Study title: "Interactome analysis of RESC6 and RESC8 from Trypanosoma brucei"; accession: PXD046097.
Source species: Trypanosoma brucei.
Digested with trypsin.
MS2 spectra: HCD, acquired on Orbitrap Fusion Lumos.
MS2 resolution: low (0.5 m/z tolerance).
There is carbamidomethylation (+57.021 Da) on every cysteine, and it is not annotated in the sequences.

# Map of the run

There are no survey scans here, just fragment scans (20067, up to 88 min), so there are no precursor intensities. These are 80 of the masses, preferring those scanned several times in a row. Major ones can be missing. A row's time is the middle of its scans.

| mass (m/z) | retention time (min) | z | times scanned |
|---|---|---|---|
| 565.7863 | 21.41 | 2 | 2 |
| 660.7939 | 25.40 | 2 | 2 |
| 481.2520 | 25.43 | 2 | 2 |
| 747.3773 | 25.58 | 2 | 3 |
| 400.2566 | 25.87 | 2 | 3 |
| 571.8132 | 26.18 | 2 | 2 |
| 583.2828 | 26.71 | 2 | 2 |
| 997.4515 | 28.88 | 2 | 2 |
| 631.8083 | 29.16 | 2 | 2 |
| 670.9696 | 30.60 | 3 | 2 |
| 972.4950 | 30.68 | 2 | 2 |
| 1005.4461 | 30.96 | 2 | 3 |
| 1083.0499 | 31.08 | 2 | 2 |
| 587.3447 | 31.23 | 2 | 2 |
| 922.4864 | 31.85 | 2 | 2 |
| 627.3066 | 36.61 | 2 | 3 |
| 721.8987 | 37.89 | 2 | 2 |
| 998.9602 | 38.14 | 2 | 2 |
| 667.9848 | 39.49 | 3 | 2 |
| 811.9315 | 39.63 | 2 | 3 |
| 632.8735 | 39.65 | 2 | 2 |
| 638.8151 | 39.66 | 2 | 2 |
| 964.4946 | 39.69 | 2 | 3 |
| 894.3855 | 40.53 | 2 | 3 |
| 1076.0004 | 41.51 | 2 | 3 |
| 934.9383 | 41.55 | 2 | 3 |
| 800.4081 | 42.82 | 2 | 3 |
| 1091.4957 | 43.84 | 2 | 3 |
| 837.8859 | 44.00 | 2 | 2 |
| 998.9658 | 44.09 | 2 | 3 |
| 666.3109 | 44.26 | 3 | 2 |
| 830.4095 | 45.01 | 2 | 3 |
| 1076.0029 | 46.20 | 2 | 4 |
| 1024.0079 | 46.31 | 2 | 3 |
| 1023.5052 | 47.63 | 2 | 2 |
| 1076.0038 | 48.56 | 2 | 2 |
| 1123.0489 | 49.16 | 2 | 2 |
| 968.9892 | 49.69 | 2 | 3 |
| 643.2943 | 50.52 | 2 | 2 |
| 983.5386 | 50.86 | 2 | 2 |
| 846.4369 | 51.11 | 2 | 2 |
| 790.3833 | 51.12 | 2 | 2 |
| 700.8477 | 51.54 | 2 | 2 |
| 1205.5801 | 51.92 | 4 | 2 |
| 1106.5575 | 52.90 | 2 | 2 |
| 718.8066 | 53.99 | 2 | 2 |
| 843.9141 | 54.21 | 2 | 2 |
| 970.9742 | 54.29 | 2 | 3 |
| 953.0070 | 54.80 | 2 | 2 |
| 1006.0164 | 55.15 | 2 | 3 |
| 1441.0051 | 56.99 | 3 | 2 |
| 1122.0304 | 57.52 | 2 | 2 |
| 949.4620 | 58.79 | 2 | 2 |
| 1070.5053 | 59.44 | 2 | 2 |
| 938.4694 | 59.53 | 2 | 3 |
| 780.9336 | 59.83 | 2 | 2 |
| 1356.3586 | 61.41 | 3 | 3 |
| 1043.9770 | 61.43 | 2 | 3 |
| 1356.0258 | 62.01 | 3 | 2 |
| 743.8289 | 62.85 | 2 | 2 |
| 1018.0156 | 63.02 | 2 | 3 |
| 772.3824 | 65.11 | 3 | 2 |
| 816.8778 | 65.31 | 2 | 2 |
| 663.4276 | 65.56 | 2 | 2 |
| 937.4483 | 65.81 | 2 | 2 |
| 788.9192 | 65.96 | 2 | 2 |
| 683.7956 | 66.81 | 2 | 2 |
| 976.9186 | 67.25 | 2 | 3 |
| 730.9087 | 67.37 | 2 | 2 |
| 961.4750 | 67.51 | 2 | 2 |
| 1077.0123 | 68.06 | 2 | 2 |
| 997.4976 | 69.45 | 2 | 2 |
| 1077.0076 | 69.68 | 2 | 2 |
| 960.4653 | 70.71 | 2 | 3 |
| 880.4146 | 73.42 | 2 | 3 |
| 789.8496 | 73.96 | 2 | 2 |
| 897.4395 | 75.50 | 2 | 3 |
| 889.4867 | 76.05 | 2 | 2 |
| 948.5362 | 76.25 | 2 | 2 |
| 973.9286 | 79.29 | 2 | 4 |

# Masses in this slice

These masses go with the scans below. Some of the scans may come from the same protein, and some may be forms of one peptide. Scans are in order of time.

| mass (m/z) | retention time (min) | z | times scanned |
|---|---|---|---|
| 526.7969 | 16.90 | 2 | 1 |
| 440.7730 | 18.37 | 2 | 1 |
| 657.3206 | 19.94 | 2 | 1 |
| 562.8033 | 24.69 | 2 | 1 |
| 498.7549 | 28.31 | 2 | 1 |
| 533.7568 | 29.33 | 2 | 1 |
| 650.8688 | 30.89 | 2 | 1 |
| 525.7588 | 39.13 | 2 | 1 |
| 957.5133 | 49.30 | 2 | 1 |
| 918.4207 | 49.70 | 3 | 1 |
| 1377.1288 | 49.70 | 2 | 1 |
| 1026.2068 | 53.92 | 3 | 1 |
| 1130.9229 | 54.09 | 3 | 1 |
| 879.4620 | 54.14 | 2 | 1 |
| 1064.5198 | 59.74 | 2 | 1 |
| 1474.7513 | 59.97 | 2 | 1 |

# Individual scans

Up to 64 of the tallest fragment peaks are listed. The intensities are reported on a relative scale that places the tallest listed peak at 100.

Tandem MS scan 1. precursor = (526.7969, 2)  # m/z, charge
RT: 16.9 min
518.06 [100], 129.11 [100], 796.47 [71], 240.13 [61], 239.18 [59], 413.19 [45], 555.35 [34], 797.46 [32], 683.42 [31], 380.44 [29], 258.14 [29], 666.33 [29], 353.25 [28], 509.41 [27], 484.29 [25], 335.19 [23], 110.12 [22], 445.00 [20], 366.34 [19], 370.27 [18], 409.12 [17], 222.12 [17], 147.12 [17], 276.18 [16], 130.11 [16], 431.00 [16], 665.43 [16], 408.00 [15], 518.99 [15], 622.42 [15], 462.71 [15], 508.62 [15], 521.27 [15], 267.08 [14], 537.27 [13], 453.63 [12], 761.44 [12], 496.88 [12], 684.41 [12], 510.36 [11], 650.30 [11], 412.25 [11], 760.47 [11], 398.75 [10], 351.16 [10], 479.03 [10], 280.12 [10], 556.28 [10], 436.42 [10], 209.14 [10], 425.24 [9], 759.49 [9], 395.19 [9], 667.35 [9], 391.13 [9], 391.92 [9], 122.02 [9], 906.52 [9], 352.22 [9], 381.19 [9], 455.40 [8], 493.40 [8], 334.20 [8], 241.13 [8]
Rank 1: QKLQAAHEK (prob. 99%)
Source protein: 69 kDa paraflagellar rod protein (PFRA, P22225)
Peak labels: {"p-H2O++": 518.06, "y1-H2O": 129.11, "y7": 796.47, "b2-NH3": 240.13, "b2-H2O": 239.18, "y3": 413.19, "y5": 555.35, "y7 iso1": 797.46, "y6": 683.42, "y2-H2O": 258.14, "y6-NH3": 666.33, "b3-NH3": 353.25, "y4": 484.29, "imm. H": 110.12, "b3": 370.27, "y1": 147.12, "y2": 276.18, "b6-H2O": 622.42, "y5-H2O": 537.27, "y6 iso1": 684.41, "b7-NH3": 760.47, "y7++": 398.75, "y5 iso1": 556.28, "b7-H2O": 759.49, "y3-H2O": 395.19, "y6-NH3 iso1": 667.35, "b8": 906.52}

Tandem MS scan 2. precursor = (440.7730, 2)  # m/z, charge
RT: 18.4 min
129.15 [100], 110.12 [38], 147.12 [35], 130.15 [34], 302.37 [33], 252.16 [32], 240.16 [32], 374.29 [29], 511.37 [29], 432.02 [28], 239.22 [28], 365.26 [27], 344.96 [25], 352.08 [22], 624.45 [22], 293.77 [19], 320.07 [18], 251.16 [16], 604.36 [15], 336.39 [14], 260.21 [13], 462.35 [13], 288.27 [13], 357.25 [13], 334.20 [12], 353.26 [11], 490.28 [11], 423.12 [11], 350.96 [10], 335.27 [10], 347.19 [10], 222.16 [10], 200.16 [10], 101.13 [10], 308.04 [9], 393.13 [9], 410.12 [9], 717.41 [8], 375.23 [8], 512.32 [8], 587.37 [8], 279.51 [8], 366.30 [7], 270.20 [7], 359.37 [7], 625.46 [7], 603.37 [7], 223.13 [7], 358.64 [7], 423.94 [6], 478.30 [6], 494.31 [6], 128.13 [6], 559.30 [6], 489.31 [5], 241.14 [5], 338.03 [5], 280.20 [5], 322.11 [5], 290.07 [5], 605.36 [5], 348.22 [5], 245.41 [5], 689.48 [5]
Rank 1: QKIHNLK (prob. 99%)
Source protein: 69 kDa paraflagellar rod protein (PFRA, P22225) (or a close relative)
Peak labels: {"y1-H2O": 129.15, "imm. H": 110.12, "y1": 147.12, "b2-NH3": 240.16, "y3": 374.29, "y4": 511.37, "p-H2O++": 432.02, "b2-H2O": 239.22, "y5": 624.45, "b5-NH3": 604.36, "y2": 260.21, "y3-NH3": 357.25, "b4-NH3": 490.28, "a1": 101.13, "b6-NH3": 717.41, "y3 iso1": 375.23, "y4 iso1": 512.32, "y5 iso1": 625.46, "b5-H2O": 603.37, "y4-NH3": 494.31, "b4-H2O": 489.31, "b5-NH3 iso1": 605.36}

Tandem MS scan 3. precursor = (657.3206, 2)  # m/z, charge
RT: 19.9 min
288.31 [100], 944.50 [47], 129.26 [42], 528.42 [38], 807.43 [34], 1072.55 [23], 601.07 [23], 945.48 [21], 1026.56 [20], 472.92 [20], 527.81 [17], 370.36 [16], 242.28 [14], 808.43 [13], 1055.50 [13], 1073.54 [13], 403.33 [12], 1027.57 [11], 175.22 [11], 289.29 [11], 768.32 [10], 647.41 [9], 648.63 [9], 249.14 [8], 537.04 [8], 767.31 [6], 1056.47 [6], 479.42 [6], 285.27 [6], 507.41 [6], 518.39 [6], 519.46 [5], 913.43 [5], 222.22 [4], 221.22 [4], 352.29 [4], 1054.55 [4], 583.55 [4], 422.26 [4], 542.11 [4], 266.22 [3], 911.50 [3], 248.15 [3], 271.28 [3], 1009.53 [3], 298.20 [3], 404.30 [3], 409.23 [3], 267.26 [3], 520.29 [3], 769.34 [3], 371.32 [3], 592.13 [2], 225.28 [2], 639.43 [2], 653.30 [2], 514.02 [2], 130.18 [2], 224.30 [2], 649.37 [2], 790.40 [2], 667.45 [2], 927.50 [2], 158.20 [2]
Rank 1: LKQHCEDDLR (prob. 99%)
Source protein: 69 kDa paraflagellar rod protein (PFRA, P22225)
Peak labels: {"y2": 288.31, "y7": 944.50, "y6": 807.43, "y8": 1072.55, "y9++": 601.07, "y7 iso1": 945.48, "b8": 1026.56, "y7++": 472.92, "y8-H2O++": 527.81, "b3": 370.36, "b2": 242.28, "y6 iso1": 808.43, "y8-NH3": 1055.50, "y8 iso1": 1073.54, "y3": 403.33, "b8 iso1": 1027.57, "y1": 175.22, "y5": 647.41, "y8-NH3 iso1": 1056.47, "a4": 479.42, "b4": 507.41, "y4": 518.39, "b3-H2O": 352.29, "y8-H2O": 1054.55, "b7": 911.50, "y2-NH3": 271.28, "b8-NH3": 1009.53, "b3 iso1": 371.32, "b2-NH3": 225.28, "a5": 639.43, "b2-H2O": 224.30, "b5-H2O": 649.37, "y6-NH3": 790.40, "b5": 667.45, "y7-NH3": 927.50, "y1-NH3": 158.20}

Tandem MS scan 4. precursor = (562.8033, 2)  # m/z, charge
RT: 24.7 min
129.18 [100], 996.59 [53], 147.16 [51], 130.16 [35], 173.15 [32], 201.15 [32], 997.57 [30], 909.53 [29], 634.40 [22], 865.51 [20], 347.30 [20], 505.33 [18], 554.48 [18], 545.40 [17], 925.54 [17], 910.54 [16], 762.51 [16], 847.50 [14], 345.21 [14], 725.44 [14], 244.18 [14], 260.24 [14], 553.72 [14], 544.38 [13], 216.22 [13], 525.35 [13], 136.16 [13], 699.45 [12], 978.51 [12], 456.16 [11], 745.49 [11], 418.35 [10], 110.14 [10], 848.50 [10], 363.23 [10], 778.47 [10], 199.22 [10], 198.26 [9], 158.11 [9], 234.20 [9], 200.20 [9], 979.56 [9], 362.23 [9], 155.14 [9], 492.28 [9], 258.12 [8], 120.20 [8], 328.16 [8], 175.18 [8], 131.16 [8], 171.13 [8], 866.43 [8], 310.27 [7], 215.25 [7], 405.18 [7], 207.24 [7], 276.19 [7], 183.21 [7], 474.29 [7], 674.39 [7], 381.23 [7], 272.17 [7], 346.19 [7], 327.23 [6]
Rank 1: KSFQESASIK (prob. 99%)
Source protein: 69 kDa paraflagellar rod protein (PFRA, P22225)
Peak labels: {"y1-H2O": 129.18, "y9": 996.59, "y1": 147.16, "y9 iso1": 997.57, "y8": 909.53, "y6": 634.40, "b8": 865.51, "y3": 347.30, "y5": 505.33, "y8 iso1": 910.54, "y7": 762.51, "b8-H2O": 847.50, "b3-H2O": 345.21, "y2": 260.24, "p-H2O++": 553.72, "b2": 216.22, "b9": 978.51, "y4": 418.35, "b8-H2O iso1": 848.50, "b3": 363.23, "b7": 778.47, "b2-NH3": 199.22, "b2-H2O": 198.26, "imm. F": 120.20, "b8 iso1": 866.43, "b4-NH3": 474.29}

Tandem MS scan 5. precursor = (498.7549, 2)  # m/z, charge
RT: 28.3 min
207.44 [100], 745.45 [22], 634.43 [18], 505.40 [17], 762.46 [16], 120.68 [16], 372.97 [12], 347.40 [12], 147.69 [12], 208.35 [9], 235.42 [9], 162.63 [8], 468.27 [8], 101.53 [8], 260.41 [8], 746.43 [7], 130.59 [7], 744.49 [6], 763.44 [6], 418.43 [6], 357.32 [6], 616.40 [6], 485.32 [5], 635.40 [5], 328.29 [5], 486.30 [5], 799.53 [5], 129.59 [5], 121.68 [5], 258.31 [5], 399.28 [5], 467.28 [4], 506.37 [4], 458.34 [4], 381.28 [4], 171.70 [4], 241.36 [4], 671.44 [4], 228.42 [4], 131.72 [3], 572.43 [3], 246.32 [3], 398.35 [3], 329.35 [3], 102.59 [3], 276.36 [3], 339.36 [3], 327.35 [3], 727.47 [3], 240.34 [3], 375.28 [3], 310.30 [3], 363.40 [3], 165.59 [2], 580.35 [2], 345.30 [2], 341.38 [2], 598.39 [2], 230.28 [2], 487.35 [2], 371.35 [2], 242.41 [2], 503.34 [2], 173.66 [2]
Relative to scan 4, this peptide measures about 128.10 Da lighter. Shared peaks include that scan's y2, y3, y4, y5, y6 and y7. Shifted by that mass: that scan's b3 to 235.42 (b2 here).
Rank 1: SFQESASIK (prob. 99%)
Source protein: 69 kDa paraflagellar rod protein (PFRA, P22225)
Peak labels: {"a2": 207.44, "y7-NH3": 745.45, "y6": 634.43, "y5": 505.40, "y7": 762.46, "y7-H2O++": 372.97, "y3": 347.40, "b2": 235.42, "y2": 260.41, "y7-NH3 iso1": 746.43, "y7-H2O": 744.49, "y7 iso1": 763.44, "y4": 418.43, "y6-H2O": 616.40, "y6 iso1": 635.40, "y5 iso1": 506.37, "b3": 363.40, "b3-H2O": 345.30}

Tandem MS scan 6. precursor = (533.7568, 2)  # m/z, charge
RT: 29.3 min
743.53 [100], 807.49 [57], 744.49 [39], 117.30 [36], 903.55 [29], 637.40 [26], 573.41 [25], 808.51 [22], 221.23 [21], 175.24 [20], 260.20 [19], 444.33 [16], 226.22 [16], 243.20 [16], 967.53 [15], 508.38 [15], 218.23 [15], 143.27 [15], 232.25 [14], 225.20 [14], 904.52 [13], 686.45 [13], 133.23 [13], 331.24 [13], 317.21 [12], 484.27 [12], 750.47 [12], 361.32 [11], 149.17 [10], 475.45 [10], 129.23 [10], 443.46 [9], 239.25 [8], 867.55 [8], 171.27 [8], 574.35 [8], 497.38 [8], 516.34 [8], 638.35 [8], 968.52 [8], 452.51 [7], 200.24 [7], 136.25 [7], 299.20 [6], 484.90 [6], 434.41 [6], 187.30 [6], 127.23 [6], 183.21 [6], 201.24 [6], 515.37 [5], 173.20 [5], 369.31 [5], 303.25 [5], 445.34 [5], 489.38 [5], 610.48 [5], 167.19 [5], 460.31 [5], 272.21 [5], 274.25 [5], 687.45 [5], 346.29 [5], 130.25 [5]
Rank 1: VCGLEM[Oxidation]SVR (prob. 99%)
Source protein: 69 kDa paraflagellar rod protein (PFRA, P22225)
Peak labels: {"y7": 807.49, "y5": 637.40, "y7 iso1": 808.51, "y1": 175.24, "b2": 260.20, "b2-NH3": 243.20, "y8": 967.53, "y4": 508.38, "a2": 232.25, "b3": 317.21, "y8++": 484.27, "y6": 750.47, "y3": 361.32, "y8-H2O++": 475.45, "y5 iso1": 638.35, "y8 iso1": 968.52, "b3-H2O": 299.20, "y2": 274.25}

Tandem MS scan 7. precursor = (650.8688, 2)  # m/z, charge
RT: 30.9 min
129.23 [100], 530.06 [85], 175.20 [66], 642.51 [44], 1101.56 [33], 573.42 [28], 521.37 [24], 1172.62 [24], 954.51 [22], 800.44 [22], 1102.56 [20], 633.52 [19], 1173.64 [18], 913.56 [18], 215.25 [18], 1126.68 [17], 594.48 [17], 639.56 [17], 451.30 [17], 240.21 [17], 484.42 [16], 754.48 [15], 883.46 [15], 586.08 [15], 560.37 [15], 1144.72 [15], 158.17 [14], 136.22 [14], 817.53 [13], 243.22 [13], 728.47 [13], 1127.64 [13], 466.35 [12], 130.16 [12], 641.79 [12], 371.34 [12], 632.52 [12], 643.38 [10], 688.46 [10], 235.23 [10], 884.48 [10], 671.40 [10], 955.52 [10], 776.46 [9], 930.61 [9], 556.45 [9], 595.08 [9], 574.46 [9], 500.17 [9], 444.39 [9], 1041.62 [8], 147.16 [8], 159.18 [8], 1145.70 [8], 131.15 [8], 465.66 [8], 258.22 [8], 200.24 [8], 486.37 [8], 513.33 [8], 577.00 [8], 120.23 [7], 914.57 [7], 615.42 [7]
Rank 1: LEKIEDELRR (prob. 99%)
Source protein: 69 kDa paraflagellar rod protein (PFRA, P22225)
Peak labels: {"y8++": 530.06, "y1": 175.20, "y4": 573.42, "y6-NH3": 800.44, "y7-NH3": 913.56, "a2": 215.25, "b9": 1126.68, "y9++": 594.48, "b4": 484.42, "y1-NH3": 158.17, "y6": 817.53, "b2": 243.22, "b6": 728.47, "b9 iso1": 1127.64, "b4-H2O": 466.35, "p-H2O++": 641.79, "b3": 371.34, "y5": 688.46, "y5-NH3": 671.40, "y7": 930.61, "y4-NH3": 556.45, "y4 iso1": 574.46, "y3": 444.39, "y8-NH3": 1041.62, "y7++": 465.66, "y7-NH3 iso1": 914.57}

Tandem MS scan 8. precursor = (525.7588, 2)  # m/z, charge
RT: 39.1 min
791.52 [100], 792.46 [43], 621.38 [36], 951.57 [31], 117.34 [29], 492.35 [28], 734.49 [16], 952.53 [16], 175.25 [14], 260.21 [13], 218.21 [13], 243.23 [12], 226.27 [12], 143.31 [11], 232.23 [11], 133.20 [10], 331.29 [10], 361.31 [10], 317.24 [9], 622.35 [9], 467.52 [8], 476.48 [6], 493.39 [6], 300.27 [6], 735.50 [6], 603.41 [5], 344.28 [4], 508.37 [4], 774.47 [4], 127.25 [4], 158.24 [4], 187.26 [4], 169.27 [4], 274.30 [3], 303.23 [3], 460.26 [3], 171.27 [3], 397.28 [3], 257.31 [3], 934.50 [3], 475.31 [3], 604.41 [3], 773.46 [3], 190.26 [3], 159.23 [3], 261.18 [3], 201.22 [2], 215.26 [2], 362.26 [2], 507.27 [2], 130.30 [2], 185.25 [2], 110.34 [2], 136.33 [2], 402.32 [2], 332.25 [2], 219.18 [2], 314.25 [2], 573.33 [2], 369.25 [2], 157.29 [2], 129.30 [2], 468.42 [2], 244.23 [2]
Against scan 6, the neutral mass is about 16.00 Da lighter. Recurring here: that scan's b2, b3, y1, y2 and y3. Moved by the same mass: that scan's y4 to 492.35, y5 to 621.38, y6 to 734.49, y7 to 791.52, y8 to 951.57.
Rank 1: VCGLEMSVR (prob. 99%)
Source protein: 69 kDa paraflagellar rod protein (PFRA, P22225)
Peak labels: {"y7": 791.52, "y7 iso1": 792.46, "y5": 621.38, "y8": 951.57, "y4": 492.35, "y6": 734.49, "y8 iso1": 952.53, "y1": 175.25, "b2": 260.21, "a2": 232.23, "y3": 361.31, "b3": 317.24, "y5 iso1": 622.35, "y8-H2O++": 467.52, "y8++": 476.48, "y4 iso1": 493.39, "y6 iso1": 735.50, "y5-H2O": 603.41, "y3-NH3": 344.28, "y7-NH3": 774.47, "y1-NH3": 158.24, "y2": 274.30, "y2-NH3": 257.31, "y8-NH3": 934.50, "y4-NH3": 475.31, "y7-H2O": 773.46, "y3 iso1": 362.26, "a4": 402.32, "y1-H2O": 157.29}

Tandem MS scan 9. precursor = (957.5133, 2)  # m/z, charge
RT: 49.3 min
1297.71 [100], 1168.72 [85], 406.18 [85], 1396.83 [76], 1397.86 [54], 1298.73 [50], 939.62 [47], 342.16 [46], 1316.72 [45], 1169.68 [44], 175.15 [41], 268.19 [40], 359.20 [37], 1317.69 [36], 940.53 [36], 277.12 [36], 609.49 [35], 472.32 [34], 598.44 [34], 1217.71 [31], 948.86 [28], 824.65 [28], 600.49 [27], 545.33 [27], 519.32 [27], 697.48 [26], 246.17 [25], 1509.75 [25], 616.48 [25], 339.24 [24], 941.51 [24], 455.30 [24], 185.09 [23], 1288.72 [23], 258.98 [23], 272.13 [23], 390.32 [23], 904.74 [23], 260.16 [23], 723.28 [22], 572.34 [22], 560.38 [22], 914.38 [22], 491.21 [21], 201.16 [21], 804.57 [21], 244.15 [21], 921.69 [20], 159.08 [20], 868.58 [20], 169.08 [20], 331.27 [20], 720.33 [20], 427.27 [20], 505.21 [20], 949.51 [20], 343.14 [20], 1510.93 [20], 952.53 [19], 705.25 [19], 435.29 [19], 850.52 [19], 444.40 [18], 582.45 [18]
Rank 1: RSQLDASEMAQVPVAALK (prob. 90%)
Source protein: 69 kDa paraflagellar rod protein (PFRA, P22225)
Peak labels: {"b12": 1316.72, "b12 iso1": 1317.69, "b11++": 609.49, "y6": 598.44, "b11": 1217.71, "p-H2O++": 948.86, "b5": 600.49, "b10++": 545.33, "y7": 697.48, "a12": 1288.72, "a5": 572.34, "b2": 244.15, "y3": 331.27, "b5-H2O": 582.45}

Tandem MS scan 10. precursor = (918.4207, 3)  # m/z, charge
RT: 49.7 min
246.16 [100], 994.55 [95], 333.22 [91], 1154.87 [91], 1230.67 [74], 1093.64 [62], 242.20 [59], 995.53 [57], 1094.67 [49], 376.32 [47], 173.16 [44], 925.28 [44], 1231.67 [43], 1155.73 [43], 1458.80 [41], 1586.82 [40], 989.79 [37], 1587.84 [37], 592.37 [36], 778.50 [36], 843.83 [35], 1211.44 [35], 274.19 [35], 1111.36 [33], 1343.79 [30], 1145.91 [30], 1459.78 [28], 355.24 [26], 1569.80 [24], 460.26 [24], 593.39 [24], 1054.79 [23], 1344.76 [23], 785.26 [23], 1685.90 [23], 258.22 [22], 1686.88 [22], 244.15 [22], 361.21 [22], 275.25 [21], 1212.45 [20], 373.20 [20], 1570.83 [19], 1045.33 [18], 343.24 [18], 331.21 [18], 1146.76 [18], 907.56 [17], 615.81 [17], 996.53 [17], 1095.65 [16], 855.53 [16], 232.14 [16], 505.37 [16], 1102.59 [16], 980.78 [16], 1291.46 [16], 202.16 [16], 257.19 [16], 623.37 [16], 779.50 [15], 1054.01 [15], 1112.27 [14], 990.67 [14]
Rank 1: TACLSNEEYVQDLHVSEWSETQK (prob. 99%)
Source protein: 69 kDa paraflagellar rod protein (PFRA, P22225)
Peak labels: {"y8": 994.55, "b3": 333.22, "y19++": 1154.87, "y10": 1230.67, "y9": 1093.64, "y8 iso1": 995.53, "y9 iso1": 1094.67, "y3": 376.32, "b2": 173.16, "y15++": 925.28, "y10 iso1": 1231.67, "y12": 1458.80, "y13": 1586.82, "y16++": 989.79, "y13 iso1": 1587.84, "y5": 592.37, "y6": 778.50, "y14++": 843.83, "y20++": 1211.44, "y18++": 1111.36, "y11": 1343.79, "y12 iso1": 1459.78, "y13-NH3": 1569.80, "y11 iso1": 1344.76, "y14": 1685.90, "y2-NH3": 258.22, "y14 iso1": 1686.88, "y2": 275.25, "y13-NH3 iso1": 1570.83, "y7": 907.56, "y10++": 615.81, "y4": 505.37, "y16-H2O++": 980.78, "y21++": 1291.46, "y2-H2O": 257.19, "y6 iso1": 779.50, "y17++": 1054.01}

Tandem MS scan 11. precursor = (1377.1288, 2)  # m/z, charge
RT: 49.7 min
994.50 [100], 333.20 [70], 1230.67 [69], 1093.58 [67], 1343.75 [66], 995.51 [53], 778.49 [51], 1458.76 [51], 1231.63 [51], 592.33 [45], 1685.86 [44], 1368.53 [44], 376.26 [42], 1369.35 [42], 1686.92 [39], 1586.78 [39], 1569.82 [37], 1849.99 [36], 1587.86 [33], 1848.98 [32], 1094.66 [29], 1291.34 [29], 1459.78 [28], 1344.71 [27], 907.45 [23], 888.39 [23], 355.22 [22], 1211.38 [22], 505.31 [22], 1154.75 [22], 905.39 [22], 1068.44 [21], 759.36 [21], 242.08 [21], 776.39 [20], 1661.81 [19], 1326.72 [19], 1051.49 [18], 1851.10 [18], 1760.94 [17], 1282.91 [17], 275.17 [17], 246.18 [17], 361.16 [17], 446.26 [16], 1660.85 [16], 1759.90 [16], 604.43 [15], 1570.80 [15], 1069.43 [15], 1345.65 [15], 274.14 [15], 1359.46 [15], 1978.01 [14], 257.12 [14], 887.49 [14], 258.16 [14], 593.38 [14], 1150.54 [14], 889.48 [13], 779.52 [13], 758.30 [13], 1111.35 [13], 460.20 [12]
Same neutral mass as scan 10, at another charge and at about the same time. The peaks in common include that scan's y11, y12, y13, y14, y18++, y19++, y20++ and y21++.
Rank 1: TACLSNEEYVQDLHVSEWSETQK (prob. 99%)
Source protein: 69 kDa paraflagellar rod protein (PFRA, P22225)
Peak labels: {"y8": 994.50, "b3": 333.20, "y10": 1230.67, "y9": 1093.58, "y11": 1343.75, "y8 iso1": 995.51, "y6": 778.49, "y12": 1458.76, "y10 iso1": 1231.63, "y5": 592.33, "y14": 1685.86, "p-H2O++": 1368.53, "y3": 376.26, "y14 iso1": 1686.92, "y13": 1586.78, "y13-NH3": 1569.82, "y15 iso1": 1849.99, "y13 iso1": 1587.86, "y15": 1848.98, "y9 iso1": 1094.66, "y21++": 1291.34, "y12 iso1": 1459.78, "y11 iso1": 1344.71, "y7": 907.45, "b8-NH3": 888.39, "y20++": 1211.38, "y4": 505.31, "y19++": 1154.75, "b8": 905.39, "b9": 1068.44, "b7-NH3": 759.36, "b7": 776.39, "b14 iso1": 1661.81, "y11-NH3 or y22++": 1326.72, "b9-NH3": 1051.49, "b15 iso1": 1760.94, "y2": 275.17, "b4": 446.26, "b14": 1660.85, "b15": 1759.90, "y13-NH3 iso1": 1570.80, "b9 iso1": 1069.43, "y16": 1978.01, "b8-H2O": 887.49, "y5 iso1": 593.38, "b10-NH3": 1150.54, "y6 iso1": 779.52, "b7-H2O": 758.30, "y18++": 1111.35}

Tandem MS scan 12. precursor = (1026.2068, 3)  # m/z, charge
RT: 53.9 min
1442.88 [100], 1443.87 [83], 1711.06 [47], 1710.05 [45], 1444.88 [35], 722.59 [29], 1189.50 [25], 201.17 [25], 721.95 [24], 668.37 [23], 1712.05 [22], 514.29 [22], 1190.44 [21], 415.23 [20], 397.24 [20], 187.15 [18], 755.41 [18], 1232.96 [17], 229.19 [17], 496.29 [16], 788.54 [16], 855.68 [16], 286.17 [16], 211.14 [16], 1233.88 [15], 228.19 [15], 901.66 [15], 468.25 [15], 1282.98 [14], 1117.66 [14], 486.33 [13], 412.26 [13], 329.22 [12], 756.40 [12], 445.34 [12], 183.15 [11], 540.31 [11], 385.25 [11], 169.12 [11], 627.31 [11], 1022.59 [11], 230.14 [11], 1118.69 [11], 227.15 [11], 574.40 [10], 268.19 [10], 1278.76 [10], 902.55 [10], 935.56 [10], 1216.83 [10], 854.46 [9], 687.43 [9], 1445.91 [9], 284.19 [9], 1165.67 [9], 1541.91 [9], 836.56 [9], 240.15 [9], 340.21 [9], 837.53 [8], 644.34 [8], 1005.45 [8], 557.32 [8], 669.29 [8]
Rank 1: EVEGVVSPADQQQPAVPEVTDITLEAARK (prob. 99%)
Source protein: 69 kDa paraflagellar rod protein (PFRA, P22225)
Peak labels: {"y13": 1442.88, "y13 iso1": 1443.87, "y16 iso1": 1711.06, "y16": 1710.05, "y22++": 1189.50, "a2": 201.17, "y13++": 721.95, "b5": 514.29, "b4": 415.23, "b4-H2O": 397.24, "y23++": 1232.96, "b2": 229.19, "b5-H2O": 496.29, "y7": 788.54, "y16++": 855.68, "b2-H2O": 211.14, "y8": 901.66, "y10": 1117.66, "a5": 486.33, "y4": 445.34, "y10 iso1": 1118.69, "y5": 574.40, "y8 iso1": 902.55, "y11": 1216.83, "y6": 687.43, "y14": 1541.91, "b3-H2O": 340.21}

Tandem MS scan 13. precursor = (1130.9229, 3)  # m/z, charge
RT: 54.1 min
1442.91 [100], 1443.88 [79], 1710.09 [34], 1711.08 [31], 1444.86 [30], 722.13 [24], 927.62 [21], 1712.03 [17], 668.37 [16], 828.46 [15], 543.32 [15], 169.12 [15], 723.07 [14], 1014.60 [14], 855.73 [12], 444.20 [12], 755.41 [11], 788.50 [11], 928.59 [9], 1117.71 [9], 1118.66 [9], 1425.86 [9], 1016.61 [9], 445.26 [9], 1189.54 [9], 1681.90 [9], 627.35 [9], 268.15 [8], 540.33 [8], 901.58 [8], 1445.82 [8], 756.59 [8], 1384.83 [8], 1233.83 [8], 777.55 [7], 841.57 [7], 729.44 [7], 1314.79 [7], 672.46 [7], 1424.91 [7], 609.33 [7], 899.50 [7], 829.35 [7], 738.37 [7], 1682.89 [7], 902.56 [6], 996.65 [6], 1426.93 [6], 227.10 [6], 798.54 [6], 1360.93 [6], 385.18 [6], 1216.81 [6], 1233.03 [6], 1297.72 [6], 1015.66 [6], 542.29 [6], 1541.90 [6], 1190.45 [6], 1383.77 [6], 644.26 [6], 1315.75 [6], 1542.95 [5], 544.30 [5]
Relative to scan 12, the neutral mass is about 314.15 Da heavier. The peaks in common include scan 12's y11, y13, y13++, y14, y16, y16++, y22++ and y23++. Moved by the same mass: scan 12's b2 to 543.32 (b5 here), b4 to 729.44 (b7 here), b5 to 828.46 (b8 here).
Rank 1: [Acetyl]-SGKEVEGVVSPADQQQPAVPEVTDITLEAARK (prob. 99%)
Source protein: 69 kDa paraflagellar rod protein (PFRA, P22225)
Peak labels: {"y13": 1442.91, "y13 iso1": 1443.88, "y16": 1710.09, "y16 iso1": 1711.08, "y13++": 722.13, "b9": 927.62, "b8": 828.46, "b5": 543.32, "b2-H2O": 169.12, "b10": 1014.60, "y16++": 855.73, "b4": 444.20, "y7": 788.50, "b9 iso1": 928.59, "y10": 1117.71, "y13-NH3 or b14": 1425.86, "y9": 1016.61, "y22++": 1189.54, "b16": 1681.90, "y8": 901.58, "b15++": 777.55, "b16++": 841.57, "b7": 729.44, "b6": 672.46, "a9": 899.50, "b8 iso1": 829.35, "b16 iso1": 1682.89, "b10-H2O": 996.65, "y11": 1216.81, "y23++": 1233.03, "b13": 1297.72, "b10 iso1": 1015.66, "y14": 1541.90, "y14 iso1": 1542.95, "b5 iso1": 544.30}

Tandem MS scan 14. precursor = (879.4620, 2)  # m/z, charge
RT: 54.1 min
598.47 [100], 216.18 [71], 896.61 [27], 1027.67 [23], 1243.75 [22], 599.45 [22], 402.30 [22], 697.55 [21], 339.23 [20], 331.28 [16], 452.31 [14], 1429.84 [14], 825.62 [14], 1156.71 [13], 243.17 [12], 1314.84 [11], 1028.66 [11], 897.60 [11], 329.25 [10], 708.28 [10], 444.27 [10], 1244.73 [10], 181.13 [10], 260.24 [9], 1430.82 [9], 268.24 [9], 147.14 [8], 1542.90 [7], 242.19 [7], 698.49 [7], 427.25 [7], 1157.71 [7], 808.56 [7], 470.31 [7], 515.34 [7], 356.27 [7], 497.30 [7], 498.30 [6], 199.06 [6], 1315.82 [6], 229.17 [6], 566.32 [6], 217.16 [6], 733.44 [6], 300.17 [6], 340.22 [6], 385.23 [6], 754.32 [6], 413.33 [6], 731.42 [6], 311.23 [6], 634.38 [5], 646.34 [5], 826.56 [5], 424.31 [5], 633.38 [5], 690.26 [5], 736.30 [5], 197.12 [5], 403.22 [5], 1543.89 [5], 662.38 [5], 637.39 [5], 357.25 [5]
Compared with scan 9, the neutral mass is about 156.10 Da lighter. Recurring here: that scan's y3, y6 and y7. Moved by the same mass: that scan's b5 to 444.27 (b4 here).
Rank 1: SQLDASEMAQVPVAALK (prob. 99%)
Source protein: 69 kDa paraflagellar rod protein (PFRA, P22225)
Peak labels: {"y6": 598.47, "b2": 216.18, "y9": 896.61, "y10": 1027.67, "y12": 1243.75, "y6 iso1": 599.45, "y4": 402.30, "y7": 697.55, "y3": 331.28, "y14": 1429.84, "y8": 825.62, "y11": 1156.71, "y2-NH3": 243.17, "y13": 1314.84, "y10 iso1": 1028.66, "y9 iso1": 897.60, "b3": 329.25, "b4": 444.27, "y12 iso1": 1244.73, "y2": 260.24, "y14 iso1": 1430.82, "y1": 147.14, "y15": 1542.90, "y2-H2O": 242.19, "y7 iso1": 698.49, "b4-NH3": 427.25, "y11 iso1": 1157.71, "y8-NH3": 808.56, "b5": 515.34, "b5-H2O": 497.30, "b2-NH3": 199.06, "y13 iso1": 1315.82, "y4-NH3": 385.23, "y8++": 413.33, "b7": 731.42, "b3-H2O": 311.23, "y8 iso1": 826.56, "y4 iso1": 403.22, "y15 iso1": 1543.89}

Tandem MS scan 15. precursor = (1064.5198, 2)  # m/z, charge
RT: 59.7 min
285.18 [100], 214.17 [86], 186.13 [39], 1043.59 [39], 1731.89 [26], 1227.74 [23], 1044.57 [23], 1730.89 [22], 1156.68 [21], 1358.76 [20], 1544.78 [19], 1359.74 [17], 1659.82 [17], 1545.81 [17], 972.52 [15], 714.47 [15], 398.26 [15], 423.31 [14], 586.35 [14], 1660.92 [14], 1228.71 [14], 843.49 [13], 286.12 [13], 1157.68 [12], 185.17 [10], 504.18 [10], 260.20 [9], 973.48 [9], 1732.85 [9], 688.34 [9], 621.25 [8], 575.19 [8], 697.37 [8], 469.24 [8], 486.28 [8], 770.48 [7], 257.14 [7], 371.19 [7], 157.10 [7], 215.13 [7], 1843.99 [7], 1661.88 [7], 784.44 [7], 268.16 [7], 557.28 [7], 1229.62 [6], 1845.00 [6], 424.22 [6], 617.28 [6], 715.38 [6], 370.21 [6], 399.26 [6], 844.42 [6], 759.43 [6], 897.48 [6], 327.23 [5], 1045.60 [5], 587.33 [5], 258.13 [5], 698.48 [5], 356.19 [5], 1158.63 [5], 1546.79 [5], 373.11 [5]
Rank 1: NVAIADGEMAIAEEQYYIK (prob. 99%)
Source protein: 69 kDa paraflagellar rod protein (PFRA, P22225)
Peak labels: {"b3": 285.18, "b2": 214.17, "a2": 186.13, "y8": 1043.59, "y15 iso1": 1731.89, "y10": 1227.74, "y8 iso1": 1044.57, "y15": 1730.89, "y9 or b12": 1156.68, "y11": 1358.76, "y13": 1544.78, "y11 iso1": 1359.74, "y14": 1659.82, "y13 iso1": 1545.81, "y7 or b10": 972.52, "y5": 714.47, "b4": 398.26, "y3": 423.31, "y4": 586.35, "y14 iso1": 1660.92, "y10 iso1": 1228.71, "y6": 843.49, "y2": 260.20, "y5-NH3": 697.37, "b5": 469.24, "b8": 770.48, "a3": 257.14, "y16": 1843.99, "b3-NH3": 268.16, "y16 iso1": 1845.00, "y5 iso1": 715.38, "a4": 370.21, "y6 iso1": 844.42, "y4 iso1": 587.33}

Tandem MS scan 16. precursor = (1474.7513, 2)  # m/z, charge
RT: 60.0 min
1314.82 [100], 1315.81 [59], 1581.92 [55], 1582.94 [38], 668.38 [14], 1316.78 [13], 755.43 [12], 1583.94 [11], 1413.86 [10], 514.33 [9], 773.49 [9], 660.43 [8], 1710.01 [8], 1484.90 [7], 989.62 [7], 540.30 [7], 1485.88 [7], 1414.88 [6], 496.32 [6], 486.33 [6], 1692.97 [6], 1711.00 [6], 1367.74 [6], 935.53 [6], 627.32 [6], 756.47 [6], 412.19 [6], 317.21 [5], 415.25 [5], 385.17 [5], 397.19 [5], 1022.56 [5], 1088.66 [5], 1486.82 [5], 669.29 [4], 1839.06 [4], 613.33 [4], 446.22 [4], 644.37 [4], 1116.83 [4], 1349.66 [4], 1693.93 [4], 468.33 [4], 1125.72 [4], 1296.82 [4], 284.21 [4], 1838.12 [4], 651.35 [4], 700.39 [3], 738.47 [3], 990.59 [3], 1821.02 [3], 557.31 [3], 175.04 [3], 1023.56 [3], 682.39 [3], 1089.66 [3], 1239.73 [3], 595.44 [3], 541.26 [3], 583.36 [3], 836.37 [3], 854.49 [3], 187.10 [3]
Against scan 12, the neutral mass is about 128.11 Da lighter. The peaks in common include scan 12's b4 and b5. Shifted by that mass: scan 12's y4 to 317.21 (y3 here), y5 to 446.22 (y4 here), y7 to 660.43 (y6 here), y8 to 773.49 (y7 here), y10 to 989.62 (y9 here).
Rank 1: EVEGVVSPADQQQPAVPEVTDITLEAAR (prob. 99%)
Source protein: 69 kDa paraflagellar rod protein (PFRA, P22225)
Peak labels: {"y12": 1314.82, "y12 iso1": 1315.81, "y15": 1581.92, "y15 iso1": 1582.94, "y7-H2O": 755.43, "y13": 1413.86, "b5": 514.33, "y7": 773.49, "y6": 660.43, "y16": 1710.01, "y14": 1484.90, "y9": 989.62, "y14 iso1": 1485.88, "y13 iso1": 1414.88, "b5-H2O": 496.32, "a5": 486.33, "y16-NH3": 1692.97, "y16 iso1": 1711.00, "b13": 1367.74, "y3": 317.21, "b4": 415.25, "b4-H2O": 397.19, "y10": 1088.66, "y17 iso1": 1839.06, "b6": 613.33, "y4": 446.22, "b13-H2O": 1349.66, "y16-NH3 iso1": 1693.93, "y17": 1838.12, "b7": 700.39, "y9 iso1": 990.59, "y17-NH3": 1821.02, "b7-H2O": 682.39, "y10 iso1": 1089.66, "b12": 1239.73, "b6-H2O": 595.44}

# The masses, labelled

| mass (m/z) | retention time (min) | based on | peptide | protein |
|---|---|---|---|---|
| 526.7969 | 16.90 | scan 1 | QKLQAAHEK | PFRA |
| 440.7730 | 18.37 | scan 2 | QKIHNLK | PFRA (or a close relative) |
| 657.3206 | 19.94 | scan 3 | LKQHCEDDLR | PFRA |
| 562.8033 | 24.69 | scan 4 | KSFQESASIK | PFRA |
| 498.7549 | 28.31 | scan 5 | SFQESASIK | PFRA |
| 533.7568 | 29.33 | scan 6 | VCGLEM[Oxidation]SVR | PFRA |
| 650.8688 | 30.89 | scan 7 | LEKIEDELRR | PFRA |
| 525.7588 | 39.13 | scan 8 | VCGLEMSVR | PFRA |
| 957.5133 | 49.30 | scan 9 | RSQLDASEMAQVPVAALK | PFRA |
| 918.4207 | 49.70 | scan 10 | TACLSNEEYVQDLHVSEWSETQK | PFRA |
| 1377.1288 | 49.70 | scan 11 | TACLSNEEYVQDLHVSEWSETQK | PFRA |
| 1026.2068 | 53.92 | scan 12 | EVEGVVSPADQQQPAVPEVTDITLEAARK | PFRA |
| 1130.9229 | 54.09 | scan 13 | [Acetyl]-SGKEVEGVVSPADQQQPAVPEVTDITLEAARK | PFRA |
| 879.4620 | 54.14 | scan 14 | SQLDASEMAQVPVAALK | PFRA |
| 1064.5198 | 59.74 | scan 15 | NVAIADGEMAIAEEQYYIK | PFRA |
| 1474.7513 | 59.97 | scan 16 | EVEGVVSPADQQQPAVPEVTDITLEAAR | PFRA |

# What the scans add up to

- Scans 1, 2, 3, 4, 5, 6, 7, 8, 9, 10, 11, 12, 13, 14, 15 and 16: 14 peptides of 69 kDa paraflagellar rod protein (PFRA, P22225). These scans cover residues 2-40, 43-74, 102-110, 157-183, 220-238, 275-284 and 290-299 of its 600 residues. 1 of the peptides could also come from a close relative.